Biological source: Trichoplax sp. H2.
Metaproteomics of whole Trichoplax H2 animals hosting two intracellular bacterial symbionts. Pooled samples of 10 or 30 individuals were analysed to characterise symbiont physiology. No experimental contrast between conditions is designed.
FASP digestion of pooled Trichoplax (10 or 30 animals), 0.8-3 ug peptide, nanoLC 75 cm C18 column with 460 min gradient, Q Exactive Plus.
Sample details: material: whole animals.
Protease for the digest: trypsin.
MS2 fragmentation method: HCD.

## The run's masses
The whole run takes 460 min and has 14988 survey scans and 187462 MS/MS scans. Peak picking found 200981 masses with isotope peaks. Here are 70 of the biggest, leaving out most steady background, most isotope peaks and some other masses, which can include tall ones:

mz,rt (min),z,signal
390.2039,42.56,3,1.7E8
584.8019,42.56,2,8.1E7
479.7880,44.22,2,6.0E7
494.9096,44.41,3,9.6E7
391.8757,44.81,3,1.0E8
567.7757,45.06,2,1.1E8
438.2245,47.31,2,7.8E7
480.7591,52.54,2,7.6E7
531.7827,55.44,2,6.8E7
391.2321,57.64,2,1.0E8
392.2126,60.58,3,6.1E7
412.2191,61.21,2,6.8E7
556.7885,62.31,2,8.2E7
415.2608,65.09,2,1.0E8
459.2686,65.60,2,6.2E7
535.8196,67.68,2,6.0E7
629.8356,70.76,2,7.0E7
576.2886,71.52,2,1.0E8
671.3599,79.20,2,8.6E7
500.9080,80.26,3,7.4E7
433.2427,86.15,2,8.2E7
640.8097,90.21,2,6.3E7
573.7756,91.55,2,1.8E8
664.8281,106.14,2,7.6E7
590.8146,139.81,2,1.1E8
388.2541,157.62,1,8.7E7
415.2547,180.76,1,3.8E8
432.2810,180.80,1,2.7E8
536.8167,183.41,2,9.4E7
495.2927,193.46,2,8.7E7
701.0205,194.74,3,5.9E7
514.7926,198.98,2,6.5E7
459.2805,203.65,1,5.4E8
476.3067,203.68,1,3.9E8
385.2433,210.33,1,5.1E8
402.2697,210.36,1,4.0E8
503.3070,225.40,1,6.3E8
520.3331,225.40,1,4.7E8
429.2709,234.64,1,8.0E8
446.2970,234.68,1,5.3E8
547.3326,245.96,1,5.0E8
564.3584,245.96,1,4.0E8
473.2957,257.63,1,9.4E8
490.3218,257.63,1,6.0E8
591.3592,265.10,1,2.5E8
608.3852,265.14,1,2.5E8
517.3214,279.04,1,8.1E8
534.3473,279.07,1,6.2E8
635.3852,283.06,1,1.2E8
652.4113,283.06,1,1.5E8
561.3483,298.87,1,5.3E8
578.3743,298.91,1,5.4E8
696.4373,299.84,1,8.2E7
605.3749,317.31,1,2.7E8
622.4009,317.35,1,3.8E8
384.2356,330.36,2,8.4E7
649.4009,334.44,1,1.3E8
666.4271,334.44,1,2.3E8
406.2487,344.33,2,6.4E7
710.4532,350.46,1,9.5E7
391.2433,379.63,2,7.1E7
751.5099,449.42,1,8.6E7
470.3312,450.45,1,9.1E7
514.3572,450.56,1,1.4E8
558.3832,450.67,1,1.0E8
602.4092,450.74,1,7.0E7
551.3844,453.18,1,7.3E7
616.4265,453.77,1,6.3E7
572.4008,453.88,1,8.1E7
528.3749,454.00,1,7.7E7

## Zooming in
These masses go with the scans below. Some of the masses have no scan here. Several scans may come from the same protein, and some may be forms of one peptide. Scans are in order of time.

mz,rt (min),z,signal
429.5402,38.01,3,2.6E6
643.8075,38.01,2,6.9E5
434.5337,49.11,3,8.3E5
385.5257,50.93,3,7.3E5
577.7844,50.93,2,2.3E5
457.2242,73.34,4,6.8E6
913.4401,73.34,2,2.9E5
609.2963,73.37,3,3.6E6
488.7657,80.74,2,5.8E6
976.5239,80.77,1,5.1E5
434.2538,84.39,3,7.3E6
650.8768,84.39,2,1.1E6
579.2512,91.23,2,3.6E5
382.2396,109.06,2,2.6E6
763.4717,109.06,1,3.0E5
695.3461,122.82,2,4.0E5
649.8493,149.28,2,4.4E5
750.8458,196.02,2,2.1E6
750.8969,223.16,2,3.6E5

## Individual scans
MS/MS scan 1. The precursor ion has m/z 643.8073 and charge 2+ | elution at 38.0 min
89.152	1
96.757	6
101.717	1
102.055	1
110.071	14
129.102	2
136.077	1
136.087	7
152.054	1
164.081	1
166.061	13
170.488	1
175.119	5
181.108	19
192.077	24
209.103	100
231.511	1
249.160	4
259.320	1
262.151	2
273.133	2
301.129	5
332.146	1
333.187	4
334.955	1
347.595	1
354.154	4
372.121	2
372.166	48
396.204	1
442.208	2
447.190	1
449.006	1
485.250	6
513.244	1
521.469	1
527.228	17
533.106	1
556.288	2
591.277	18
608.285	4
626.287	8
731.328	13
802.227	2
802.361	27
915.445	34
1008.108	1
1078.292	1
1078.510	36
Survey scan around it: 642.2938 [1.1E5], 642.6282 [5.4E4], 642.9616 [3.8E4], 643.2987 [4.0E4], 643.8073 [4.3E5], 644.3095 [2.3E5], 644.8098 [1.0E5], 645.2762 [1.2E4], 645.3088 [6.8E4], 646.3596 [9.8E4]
Fragment assignments:
  175.12 y1
  262.15 y2
  333.19 y3
  731.33 y6
  802.36 y7
  915.45 y8
  1078.51 y9
  608.29 y10(2+)
  209.10 b2
  372.17 b3
  485.25 b4
  556.29 b5
  354.15 b3-H2O
  181.11 a2
  273.13 int(HY-CO)
  301.13 int(HY)
  110.07 Imm-H
  136.08 Imm-Y
Hits:
1. AHYIATC[+57.0215]HASR | high, 99%

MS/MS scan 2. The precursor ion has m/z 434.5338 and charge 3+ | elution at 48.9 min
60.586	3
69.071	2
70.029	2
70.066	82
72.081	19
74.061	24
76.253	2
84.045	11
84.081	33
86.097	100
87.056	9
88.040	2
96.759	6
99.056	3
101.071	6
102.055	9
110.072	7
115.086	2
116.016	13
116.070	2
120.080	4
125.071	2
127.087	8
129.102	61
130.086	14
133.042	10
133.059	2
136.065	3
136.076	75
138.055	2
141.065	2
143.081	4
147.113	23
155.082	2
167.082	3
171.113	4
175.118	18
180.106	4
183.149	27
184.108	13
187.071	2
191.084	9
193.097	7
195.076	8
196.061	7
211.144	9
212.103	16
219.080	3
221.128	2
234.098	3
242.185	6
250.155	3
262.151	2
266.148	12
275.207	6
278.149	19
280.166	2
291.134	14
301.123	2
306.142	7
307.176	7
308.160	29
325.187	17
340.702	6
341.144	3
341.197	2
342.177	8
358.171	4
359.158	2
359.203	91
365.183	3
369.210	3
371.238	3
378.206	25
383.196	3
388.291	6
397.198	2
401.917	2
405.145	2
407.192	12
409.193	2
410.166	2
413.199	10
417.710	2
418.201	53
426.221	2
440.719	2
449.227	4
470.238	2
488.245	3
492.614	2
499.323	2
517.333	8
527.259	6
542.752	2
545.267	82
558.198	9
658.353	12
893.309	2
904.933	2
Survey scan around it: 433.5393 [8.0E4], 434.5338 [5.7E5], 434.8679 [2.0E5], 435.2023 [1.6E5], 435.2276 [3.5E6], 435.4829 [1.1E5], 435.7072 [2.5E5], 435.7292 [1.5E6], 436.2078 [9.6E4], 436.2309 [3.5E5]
Fragment assignments:
  147.11 y1
  74.06 y1(2+)
  275.21 y2
  388.29 y3
  517.33 y4
  340.70 y5(2+)
  369.21 y6(2+)
  449.23 y7(2+)
  219.08 b2
  405.15 b4
  129.10 y1-H2O
  130.09 y1-NH3
  499.32 y4-H2O
  440.72 y7-NH3(2+)
  155.08 b2-CH4SO
  341.14 b4-CH4SO
  558.20 b6-CH4SO
  191.08 a2
  413.20 parent-CH4SO(3+)
  84.05 Imm-E-H2O
  84.08 Imm-K-NH3
  86.10 Imm-L/I
  88.04 Imm-D
  102.06 Imm-E
  133.04 Imm-C(cam)
  136.08 Imm-Y
Hits:
1. M[+15.9949]AADC[+57.0215]GYELKK | high, 99%
Likely also present: NPIGEPSR (2+), giving y1 175.12, b2 212.10, y2 262.15, b3 325.19, y3 359.20, y4 488.25, y5 545.27, y6 658.35

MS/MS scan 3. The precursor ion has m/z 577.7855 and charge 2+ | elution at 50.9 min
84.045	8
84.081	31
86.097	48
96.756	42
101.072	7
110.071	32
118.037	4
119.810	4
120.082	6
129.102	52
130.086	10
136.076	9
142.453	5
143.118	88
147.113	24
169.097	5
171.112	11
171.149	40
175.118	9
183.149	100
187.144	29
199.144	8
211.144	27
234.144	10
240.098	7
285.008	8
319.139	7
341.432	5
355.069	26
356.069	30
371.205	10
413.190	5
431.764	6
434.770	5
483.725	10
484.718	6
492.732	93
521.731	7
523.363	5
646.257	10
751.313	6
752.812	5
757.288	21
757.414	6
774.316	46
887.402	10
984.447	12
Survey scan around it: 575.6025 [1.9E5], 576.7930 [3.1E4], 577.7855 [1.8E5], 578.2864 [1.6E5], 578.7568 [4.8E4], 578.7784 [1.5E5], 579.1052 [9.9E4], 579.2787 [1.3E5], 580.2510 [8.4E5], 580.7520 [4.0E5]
Fragment assignments:
  147.11 y1
  234.14 y2
  371.21 y3
  646.26 y5
  774.32 y6
  887.40 y7
  984.45 y8
  492.73 y8(2+)
  171.11 b2
  129.10 y1-H2O
  130.09 y1-NH3
  757.29 y6-NH3
  483.73 y8-H2O(2+)
  143.12 a2
  183.15 int(IP-CO)
  211.14 int(IP)
  751.31 int(PIQC[+57.0215]DH)
  84.05 Imm-Q-NH3
  84.08 Imm-K-NH3
  86.10 Imm-L/I
  101.07 Imm-Q
  110.07 Imm-H
Hits:
1. GIPIQC[+57.0215]DHSK | high, 99%

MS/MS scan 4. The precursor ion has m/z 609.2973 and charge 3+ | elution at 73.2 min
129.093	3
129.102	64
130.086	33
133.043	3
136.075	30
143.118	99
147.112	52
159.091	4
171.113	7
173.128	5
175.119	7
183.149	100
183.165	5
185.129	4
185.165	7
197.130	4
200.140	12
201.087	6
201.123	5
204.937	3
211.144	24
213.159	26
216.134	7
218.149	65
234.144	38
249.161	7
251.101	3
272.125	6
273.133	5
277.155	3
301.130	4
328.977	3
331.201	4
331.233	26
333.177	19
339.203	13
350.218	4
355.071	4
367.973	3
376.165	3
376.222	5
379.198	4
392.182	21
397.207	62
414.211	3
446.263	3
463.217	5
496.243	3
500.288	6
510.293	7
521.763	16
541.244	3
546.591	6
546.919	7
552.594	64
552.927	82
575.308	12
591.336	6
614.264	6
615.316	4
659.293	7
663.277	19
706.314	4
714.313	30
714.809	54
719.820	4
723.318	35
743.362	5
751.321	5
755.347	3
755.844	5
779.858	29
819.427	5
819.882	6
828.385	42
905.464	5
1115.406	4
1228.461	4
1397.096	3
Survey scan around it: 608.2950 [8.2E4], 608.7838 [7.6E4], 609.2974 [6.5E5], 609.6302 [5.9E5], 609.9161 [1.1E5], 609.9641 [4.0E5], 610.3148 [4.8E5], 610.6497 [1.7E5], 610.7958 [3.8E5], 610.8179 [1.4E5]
Relative to scan 3, the neutral mass is about 671.31 Da heavier. Recurring here: that scan's b2 and y1. Shifted by that mass, divided by the ion's charge: that scan's y2 to 905.46 (y8 here), y8(2+) to 828.39 (y14(2+) here).
Fragment assignments:
  147.11 y1
  218.15 y2
  331.23 y3
  446.26 y4
  575.31 y5
  905.46 y8
  521.76 y9(2+)
  659.29 y11(2+)
  723.32 y12(2+)
  779.86 y13(2+)
  828.39 y14(2+)
  552.59 y14(3+)
  171.11 b2
  129.10 y1-H2O
  130.09 y1-NH3
  200.14 y2-H2O
  201.12 y2-NH3
  714.31 y12-H2O(2+)
  714.81 y12-NH3(2+)
  819.88 y14-NH3(2+)
  143.12 a2
  339.20 int(PIQ)
  751.32 int(PIQC[+57.0215]DH)
  133.04 Imm-C(cam)
  552.93 y14(3+) 13C
Hits:
1. GIPIQC[+57.0215]DHSKDEDIAK | high, 99%

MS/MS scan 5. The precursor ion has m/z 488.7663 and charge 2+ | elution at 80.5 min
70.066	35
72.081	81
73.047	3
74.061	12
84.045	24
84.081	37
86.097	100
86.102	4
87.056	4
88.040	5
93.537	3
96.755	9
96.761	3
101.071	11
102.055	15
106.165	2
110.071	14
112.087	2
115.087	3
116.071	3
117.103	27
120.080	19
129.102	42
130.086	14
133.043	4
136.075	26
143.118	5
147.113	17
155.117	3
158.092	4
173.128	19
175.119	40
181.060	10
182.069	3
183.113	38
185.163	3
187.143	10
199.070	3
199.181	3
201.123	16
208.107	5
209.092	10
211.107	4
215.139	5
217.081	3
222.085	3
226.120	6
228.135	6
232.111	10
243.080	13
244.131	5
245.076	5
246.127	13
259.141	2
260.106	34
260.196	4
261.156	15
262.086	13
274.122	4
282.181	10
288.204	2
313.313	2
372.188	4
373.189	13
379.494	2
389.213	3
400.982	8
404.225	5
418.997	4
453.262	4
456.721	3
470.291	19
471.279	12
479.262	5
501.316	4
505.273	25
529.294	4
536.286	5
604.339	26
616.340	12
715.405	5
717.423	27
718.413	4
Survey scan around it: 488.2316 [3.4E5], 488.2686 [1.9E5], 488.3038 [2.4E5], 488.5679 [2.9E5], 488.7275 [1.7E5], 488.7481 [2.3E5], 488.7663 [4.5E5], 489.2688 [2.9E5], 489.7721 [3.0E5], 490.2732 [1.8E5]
Fragment assignments:
  175.12 y1
  404.23 y4
  505.27 y5
  604.34 y6
  717.42 y7
  260.11 b2
  373.19 b3
  158.09 y1-NH3
  259.14 y2-NH3
  244.13 y5-H2O(2+)
  232.11 a2
  72.08 Imm-V
  74.06 Imm-T
  86.10 Imm-L/I
  112.09 Imm-R-NH3
  133.04 Imm-C(cam)
Hits:
1. VC[+57.0215]LVTGATR | high, 99%

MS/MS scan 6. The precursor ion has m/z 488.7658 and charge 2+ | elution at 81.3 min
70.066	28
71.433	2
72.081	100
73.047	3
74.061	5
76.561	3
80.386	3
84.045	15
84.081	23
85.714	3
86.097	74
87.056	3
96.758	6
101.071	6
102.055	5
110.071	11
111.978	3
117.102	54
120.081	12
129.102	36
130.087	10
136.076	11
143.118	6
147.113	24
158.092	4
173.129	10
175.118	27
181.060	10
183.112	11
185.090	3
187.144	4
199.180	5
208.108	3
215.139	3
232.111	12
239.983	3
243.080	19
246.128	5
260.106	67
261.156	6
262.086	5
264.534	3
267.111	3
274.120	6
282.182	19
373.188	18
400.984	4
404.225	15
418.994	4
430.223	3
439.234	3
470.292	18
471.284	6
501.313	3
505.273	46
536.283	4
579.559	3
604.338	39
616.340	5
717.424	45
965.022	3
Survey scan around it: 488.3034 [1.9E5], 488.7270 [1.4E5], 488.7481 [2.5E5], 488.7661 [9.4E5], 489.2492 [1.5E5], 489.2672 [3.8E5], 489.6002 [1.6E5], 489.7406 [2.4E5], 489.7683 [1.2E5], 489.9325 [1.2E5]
Same precursor as scan 5. Recurring here: that scan's b2, b3, y1, y4, y5, y6 and y7.
Fragment assignments:
  175.12 y1
  404.23 y4
  505.27 y5
  604.34 y6
  717.42 y7
  439.23 y8(2+)
  260.11 b2
  373.19 b3
  158.09 y1-NH3
  430.22 y8-H2O(2+)
  232.11 a2
  246.13 int(C[+57.0215]L-CO)
  274.12 int(C[+57.0215]L)
  72.08 Imm-V
  74.06 Imm-T
  86.10 Imm-L/I
Hits:
1. VC[+57.0215]LVTGATR | high, 99%

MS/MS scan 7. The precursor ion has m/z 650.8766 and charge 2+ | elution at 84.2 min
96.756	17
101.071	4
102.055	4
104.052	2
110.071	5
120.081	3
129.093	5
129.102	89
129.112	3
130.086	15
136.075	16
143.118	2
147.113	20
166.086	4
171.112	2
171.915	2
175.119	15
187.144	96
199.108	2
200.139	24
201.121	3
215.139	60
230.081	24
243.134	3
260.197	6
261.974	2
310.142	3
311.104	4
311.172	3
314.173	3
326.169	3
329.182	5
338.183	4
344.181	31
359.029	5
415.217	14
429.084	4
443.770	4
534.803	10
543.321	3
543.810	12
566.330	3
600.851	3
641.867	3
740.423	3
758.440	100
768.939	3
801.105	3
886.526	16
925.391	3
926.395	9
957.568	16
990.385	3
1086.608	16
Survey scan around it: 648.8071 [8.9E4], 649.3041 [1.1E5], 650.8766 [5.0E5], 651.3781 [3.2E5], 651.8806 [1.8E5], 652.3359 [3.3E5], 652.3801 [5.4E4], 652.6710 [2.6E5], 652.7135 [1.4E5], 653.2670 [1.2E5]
Fragment assignments:
  147.11 y1
  260.20 y2
  758.44 y8
  886.53 y9
  443.77 y9(2+)
  957.57 y10
  1086.61 y11
  543.81 y11(2+)
  215.14 b2
  344.18 b3
  415.22 b4
  543.32 b5
  129.10 y1-H2O
  130.09 y1-NH3
  740.42 y8-H2O
  534.80 y11-H2O(2+)
  326.17 b3-H2O
  187.14 a2
  641.87 parent-H2O(2+)
  143.12 int(GL-CO)
  171.11 int(GL)
  200.14 int(AK)
  201.12 int(LS)
  243.13 int(LE)
  311.17 int(EAK-H2O)
  329.18 int(EAK)
  102.06 Imm-E
Hits:
1. TLEAKPGLSGSLK | high, 99%

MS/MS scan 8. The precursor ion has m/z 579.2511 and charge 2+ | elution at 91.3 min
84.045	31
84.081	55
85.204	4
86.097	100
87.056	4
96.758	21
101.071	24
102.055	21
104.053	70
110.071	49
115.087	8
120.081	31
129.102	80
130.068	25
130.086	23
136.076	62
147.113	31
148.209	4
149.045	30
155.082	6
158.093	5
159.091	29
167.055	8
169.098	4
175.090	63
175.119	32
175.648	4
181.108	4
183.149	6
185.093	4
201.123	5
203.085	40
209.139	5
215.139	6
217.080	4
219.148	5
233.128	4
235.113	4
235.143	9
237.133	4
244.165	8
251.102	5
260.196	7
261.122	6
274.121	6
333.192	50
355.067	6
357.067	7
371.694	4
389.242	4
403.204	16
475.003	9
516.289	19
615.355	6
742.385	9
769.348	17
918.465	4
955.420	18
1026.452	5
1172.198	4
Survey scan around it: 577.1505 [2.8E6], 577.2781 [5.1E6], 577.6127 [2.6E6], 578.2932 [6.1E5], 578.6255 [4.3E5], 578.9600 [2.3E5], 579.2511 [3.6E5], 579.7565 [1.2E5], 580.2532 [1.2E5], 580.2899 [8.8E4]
Fragment assignments:
  147.11 y1
  260.20 y2
  389.24 y3
  769.35 y6
  955.42 y8
  1026.45 y9
  203.09 b2
  274.12 b3
  129.10 y1-H2O
  130.09 y1-NH3
  175.09 a2
  84.05 Imm-E-H2O
  84.08 Imm-K-NH3
  86.10 Imm-L/I
  102.06 Imm-E
  104.05 Imm-M
  136.08 Imm-Y
Hits:
1. MAADC[+57.0215]GYELK | high, 99%

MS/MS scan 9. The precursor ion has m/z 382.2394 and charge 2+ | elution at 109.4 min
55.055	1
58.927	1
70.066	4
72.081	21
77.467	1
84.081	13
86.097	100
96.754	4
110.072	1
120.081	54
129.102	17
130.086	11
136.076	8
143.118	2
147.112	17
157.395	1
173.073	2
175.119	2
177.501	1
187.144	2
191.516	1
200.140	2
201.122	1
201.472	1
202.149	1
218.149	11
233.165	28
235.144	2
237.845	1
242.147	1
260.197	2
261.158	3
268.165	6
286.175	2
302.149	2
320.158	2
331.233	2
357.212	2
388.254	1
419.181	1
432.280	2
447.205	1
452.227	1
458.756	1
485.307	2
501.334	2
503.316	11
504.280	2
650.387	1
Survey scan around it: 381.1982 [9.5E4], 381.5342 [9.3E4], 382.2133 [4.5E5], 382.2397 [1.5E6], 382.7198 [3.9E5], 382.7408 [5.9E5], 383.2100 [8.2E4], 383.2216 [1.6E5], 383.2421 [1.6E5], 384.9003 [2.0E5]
Fragment assignments:
  147.11 y1
  218.15 y2
  331.23 y3
  432.28 y4
  503.32 y5
  650.39 y6
  261.16 b2
  129.10 y1-H2O
  130.09 y1-NH3
  200.14 y2-H2O
  201.12 y2-NH3
  485.31 y5-H2O
  233.17 a2
  268.17 int(ATI-H2O)
  286.18 int(ATI)
  302.15 int(FAT-H2O)
  320.16 int(FAT)
  357.21 int(ATIA)
  84.08 Imm-K-NH3
  86.10 Imm-L/I
  120.08 Imm-F
Hits:
1. LFATIAK | high, 98%

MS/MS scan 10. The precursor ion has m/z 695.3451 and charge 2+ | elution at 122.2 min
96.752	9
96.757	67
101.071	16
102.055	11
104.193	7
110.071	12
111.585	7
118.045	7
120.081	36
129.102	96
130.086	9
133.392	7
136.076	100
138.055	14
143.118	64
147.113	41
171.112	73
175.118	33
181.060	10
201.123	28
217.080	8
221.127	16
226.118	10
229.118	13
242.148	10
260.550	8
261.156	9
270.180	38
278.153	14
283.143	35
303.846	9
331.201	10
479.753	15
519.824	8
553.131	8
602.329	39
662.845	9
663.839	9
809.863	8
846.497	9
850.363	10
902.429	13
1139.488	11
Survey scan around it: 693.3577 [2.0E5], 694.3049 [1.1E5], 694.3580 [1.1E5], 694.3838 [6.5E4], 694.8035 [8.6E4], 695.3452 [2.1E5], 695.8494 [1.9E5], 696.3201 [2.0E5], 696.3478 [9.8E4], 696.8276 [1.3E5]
Fragment assignments:
  147.11 y1
  278.15 y2
  602.33 y5
  902.43 y8
  171.11 b2
  270.18 b3
  129.10 y1-H2O
  130.09 y1-NH3
  143.12 a2
Hits:
1. AVVAM[+15.9949]ANDPNIMK | fairly high, 85%
2. none of these | very low, 15%

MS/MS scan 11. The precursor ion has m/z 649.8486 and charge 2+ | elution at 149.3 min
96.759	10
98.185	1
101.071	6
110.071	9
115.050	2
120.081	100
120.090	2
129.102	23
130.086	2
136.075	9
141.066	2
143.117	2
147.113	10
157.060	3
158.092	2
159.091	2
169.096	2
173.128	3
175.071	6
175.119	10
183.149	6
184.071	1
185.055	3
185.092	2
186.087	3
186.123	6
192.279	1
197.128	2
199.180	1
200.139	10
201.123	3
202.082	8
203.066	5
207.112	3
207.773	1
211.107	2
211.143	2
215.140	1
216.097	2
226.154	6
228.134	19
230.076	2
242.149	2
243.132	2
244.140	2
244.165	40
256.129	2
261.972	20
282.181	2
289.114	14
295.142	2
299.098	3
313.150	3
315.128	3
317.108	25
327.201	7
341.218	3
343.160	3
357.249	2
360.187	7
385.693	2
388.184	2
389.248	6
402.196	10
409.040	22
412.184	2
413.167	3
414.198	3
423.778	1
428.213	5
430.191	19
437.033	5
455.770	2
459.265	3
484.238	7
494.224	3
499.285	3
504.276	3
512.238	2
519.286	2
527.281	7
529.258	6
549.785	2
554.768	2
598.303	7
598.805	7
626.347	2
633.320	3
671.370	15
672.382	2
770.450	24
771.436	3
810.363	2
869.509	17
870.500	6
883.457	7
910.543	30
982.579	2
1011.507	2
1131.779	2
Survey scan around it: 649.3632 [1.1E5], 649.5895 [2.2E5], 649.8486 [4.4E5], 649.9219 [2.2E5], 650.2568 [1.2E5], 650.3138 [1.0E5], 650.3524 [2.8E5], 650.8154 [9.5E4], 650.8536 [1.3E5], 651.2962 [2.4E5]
Fragment assignments:
  147.11 y1
  244.17 y2
  357.25 y3
  671.37 y6
  869.51 y8
  982.58 y9
  203.07 b2
  317.11 b3
  430.19 b4
  529.26 b5
  129.10 y1-H2O
  130.09 y1-NH3
  226.15 y2-H2O
  185.06 b2-H2O
  299.10 b3-H2O
  412.18 b4-H2O
  413.17 b4-NH3
  512.24 b5-NH3
  175.07 a2
  289.11 a3
  402.20 a4
  315.13 int(GQE)
  327.20 int(NLV)
  343.16 int(DNL)
  414.20 int(VGQE)
  428.21 int(GQEI)
  101.07 Imm-Q
Hits:
1. SDNLVVGQEIPK | high, 99%

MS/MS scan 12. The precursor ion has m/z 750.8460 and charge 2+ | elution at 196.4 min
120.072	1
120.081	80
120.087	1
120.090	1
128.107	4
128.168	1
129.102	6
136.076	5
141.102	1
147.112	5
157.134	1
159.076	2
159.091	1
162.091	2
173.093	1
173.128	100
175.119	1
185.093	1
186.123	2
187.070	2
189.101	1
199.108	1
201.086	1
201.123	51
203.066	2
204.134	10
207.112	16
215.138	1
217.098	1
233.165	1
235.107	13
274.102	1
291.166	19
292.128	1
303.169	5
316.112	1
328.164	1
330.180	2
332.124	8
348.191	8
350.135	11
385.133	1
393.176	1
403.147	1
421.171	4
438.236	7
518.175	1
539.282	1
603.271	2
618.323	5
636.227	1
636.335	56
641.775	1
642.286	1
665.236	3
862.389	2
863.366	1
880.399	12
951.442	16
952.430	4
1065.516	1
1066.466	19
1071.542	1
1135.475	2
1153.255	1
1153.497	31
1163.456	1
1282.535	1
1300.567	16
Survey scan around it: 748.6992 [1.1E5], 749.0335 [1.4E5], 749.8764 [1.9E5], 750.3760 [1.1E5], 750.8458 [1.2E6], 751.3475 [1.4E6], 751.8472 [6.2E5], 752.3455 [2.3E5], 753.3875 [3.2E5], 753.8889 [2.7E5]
Fragment assignments:
  147.11 y1
  204.13 y2
  291.17 y3
  438.24 y4
  539.28 y5
  636.34 y6
  880.40 y8
  951.44 y9
  1066.47 y10
  1153.50 y11
  1300.57 y12
  201.12 b2
  348.19 b3
  129.10 y1-H2O
  186.12 y2-H2O
  618.32 y6-H2O
  862.39 y8-H2O
  330.18 b3-H2O
  603.27 b6-H2O
  173.13 a2
  159.08 int(DA-CO)
  173.09 int(AE-CO)
  187.07 int(DA)
  199.11 int(PT)
  201.09 int(AE)
  203.07 int(SD)
  207.11 int(FS-CO)
  217.10 int(FS-H2O)
  235.11 int(FS)
  274.10 int(SDA)
  292.13 int(FSG)
  316.11 int(DAE)
  332.12 int(FSD-H2O)
  350.14 int(FSD)
  393.18 int(TFSG)
  403.15 int(SDAE)
  421.17 int(FSDA)
  120.08 Imm-F
Hits:
1. SIFSDAEDPTFSGK | high, 99%

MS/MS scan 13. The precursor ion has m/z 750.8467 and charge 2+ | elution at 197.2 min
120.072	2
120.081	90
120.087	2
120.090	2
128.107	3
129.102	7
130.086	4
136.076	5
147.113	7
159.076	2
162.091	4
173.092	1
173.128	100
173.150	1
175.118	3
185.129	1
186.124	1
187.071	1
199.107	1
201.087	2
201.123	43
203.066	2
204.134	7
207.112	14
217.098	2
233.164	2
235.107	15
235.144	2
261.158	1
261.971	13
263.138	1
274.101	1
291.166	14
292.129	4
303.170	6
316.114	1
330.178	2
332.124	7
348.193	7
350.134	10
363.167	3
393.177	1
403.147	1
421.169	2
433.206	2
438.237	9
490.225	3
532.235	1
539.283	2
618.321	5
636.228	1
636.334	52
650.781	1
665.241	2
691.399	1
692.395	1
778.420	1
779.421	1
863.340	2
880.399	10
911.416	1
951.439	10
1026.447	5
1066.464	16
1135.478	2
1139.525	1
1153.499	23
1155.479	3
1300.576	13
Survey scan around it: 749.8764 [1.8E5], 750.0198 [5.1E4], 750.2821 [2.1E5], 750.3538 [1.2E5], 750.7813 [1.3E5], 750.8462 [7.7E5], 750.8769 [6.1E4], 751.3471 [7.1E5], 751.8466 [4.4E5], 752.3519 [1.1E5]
Same precursor as scan 12. Recurring here: scan 12's y4, y5, y6, y8, y9, y10, y11 and y12.
Fragment assignments:
  147.11 y1
  204.13 y2
  291.17 y3
  438.24 y4
  539.28 y5
  636.33 y6
  880.40 y8
  951.44 y9
  1066.46 y10
  1153.50 y11
  1300.58 y12
  650.78 y12(2+)
  201.12 b2
  348.19 b3
  129.10 y1-H2O
  130.09 y1-NH3
  186.12 y2-H2O
  618.32 y6-H2O
  1135.48 y11-H2O
  330.18 b3-H2O
  532.24 b5-H2O
  173.13 a2
  159.08 int(DA-CO)
  173.09 int(AE-CO)
  187.07 int(DA)
  199.11 int(PT)
  201.09 int(AE)
  203.07 int(SD)
  207.11 int(FS-CO)
  217.10 int(FS-H2O)
  233.16 int(IF-CO)
  235.11 int(FS)
  261.16 int(IF)
  274.10 int(SDA)
  292.13 int(FSG)
  316.11 int(DAE)
  332.12 int(FSD-H2O)
  350.13 int(FSD)
  393.18 int(TFSG)
  403.15 int(SDAE)
  421.17 int(FSDA)
  433.21 int(PTFS)
  120.08 Imm-F
Hits:
1. SIFSDAEDPTFSGK | high, 99%

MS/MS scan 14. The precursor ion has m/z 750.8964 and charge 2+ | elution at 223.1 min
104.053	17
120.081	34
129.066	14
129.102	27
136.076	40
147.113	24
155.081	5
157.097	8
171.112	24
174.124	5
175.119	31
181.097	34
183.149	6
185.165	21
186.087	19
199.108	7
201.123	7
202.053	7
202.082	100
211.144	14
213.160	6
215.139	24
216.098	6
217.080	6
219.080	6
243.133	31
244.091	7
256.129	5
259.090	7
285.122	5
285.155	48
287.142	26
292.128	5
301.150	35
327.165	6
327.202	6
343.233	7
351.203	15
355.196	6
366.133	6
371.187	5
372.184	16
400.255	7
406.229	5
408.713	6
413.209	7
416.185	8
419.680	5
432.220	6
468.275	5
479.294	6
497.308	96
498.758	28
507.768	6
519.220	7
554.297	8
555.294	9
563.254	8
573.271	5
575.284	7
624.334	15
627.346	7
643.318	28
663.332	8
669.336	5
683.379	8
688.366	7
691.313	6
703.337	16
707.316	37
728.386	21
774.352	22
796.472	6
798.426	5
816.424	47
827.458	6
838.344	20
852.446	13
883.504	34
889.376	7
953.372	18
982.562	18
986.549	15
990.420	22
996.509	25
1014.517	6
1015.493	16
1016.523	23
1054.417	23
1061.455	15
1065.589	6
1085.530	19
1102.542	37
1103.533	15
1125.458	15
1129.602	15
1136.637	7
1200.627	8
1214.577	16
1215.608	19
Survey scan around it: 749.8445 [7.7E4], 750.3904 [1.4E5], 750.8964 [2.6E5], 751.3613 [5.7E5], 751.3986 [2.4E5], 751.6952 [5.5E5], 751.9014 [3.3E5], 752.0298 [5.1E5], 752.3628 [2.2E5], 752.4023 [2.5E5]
Fragment assignments:
  147.11 y1
  343.23 y3
  400.26 y4
  497.31 y5
  683.38 y6
  796.47 y7
  883.50 y8
  982.56 y9
  1129.60 y10
  1200.63 y11
  202.08 b2
  301.15 b3
  372.18 b4
  519.22 b5
  129.10 y1-H2O
  1136.64 y11-CH4SO
  285.16 int(NVA)
  351.20 int(PGPV)
  104.05 Imm-M
Hits:
1. SNVAM[+15.9949]VSLWPGPVK | high, 99%

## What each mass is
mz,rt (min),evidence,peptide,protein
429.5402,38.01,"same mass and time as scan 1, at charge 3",AHYIATC[+57.0215]HASR,Dehydrogenase/reductase SDR family member 1 (B3RV93)
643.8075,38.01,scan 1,AHYIATC[+57.0215]HASR,Dehydrogenase/reductase SDR family member 1 (B3RV93)
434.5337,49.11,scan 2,M[+15.9949]AADC[+57.0215]GYELKK,Dehydrogenase/reductase SDR family member 1 (B3RV93)
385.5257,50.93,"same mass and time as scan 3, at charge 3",GIPIQC[+57.0215]DHSK,Dehydrogenase/reductase SDR family member 1 (B3RV93)
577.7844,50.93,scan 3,GIPIQC[+57.0215]DHSK,Dehydrogenase/reductase SDR family member 1 (B3RV93)
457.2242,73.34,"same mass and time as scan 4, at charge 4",GIPIQC[+57.0215]DHSKDEDIAK,Dehydrogenase/reductase SDR family member 1 (B3RV93)
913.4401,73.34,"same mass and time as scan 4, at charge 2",GIPIQC[+57.0215]DHSKDEDIAK,Dehydrogenase/reductase SDR family member 1 (B3RV93)
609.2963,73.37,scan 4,GIPIQC[+57.0215]DHSKDEDIAK,Dehydrogenase/reductase SDR family member 1 (B3RV93)
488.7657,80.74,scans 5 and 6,VC[+57.0215]LVTGATR,Dehydrogenase/reductase SDR family member 1 (B3RV93)
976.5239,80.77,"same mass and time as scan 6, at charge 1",VC[+57.0215]LVTGATR,Dehydrogenase/reductase SDR family member 1 (B3RV93)
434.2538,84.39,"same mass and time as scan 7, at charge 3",TLEAKPGLSGSLK,Dehydrogenase/reductase SDR family member 1 (B3RV93)
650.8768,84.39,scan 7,TLEAKPGLSGSLK,Dehydrogenase/reductase SDR family member 1 (B3RV93)
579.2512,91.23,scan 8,MAADC[+57.0215]GYELK,Dehydrogenase/reductase SDR family member 1 (B3RV93)
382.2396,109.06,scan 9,LFATIAK,Dehydrogenase/reductase SDR family member 1 (B3RV93)
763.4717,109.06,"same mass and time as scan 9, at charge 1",LFATIAK,Dehydrogenase/reductase SDR family member 1 (B3RV93)
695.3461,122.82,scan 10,AVVAM[+15.9949]ANDPNIMK,Dehydrogenase/reductase SDR family member 1 (B3RV93)
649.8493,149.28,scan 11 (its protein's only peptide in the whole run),SDNLVVGQEIPK,RUN domain-containing protein (B3RMG0) (rests on one peptide)
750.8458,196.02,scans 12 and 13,SIFSDAEDPTFSGK,Dehydrogenase/reductase SDR family member 1 (B3RV93)
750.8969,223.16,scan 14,SNVAM[+15.9949]VSLWPGPVK,Dehydrogenase/reductase SDR family member 1 (B3RV93)

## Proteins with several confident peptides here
- Scans 1, 2, 3, 4, 5, 6, 7, 8, 9, 10, 12, 13 and 14: 11 peptides of Dehydrogenase/reductase SDR family member 1 (TRIADDRAFT_23710, B3RV93, Trichoplax adhaerens). These scans cover residues 8-16, 39-51, 64-86, 132-142, 179-203 and 219-245 of its 309 residues.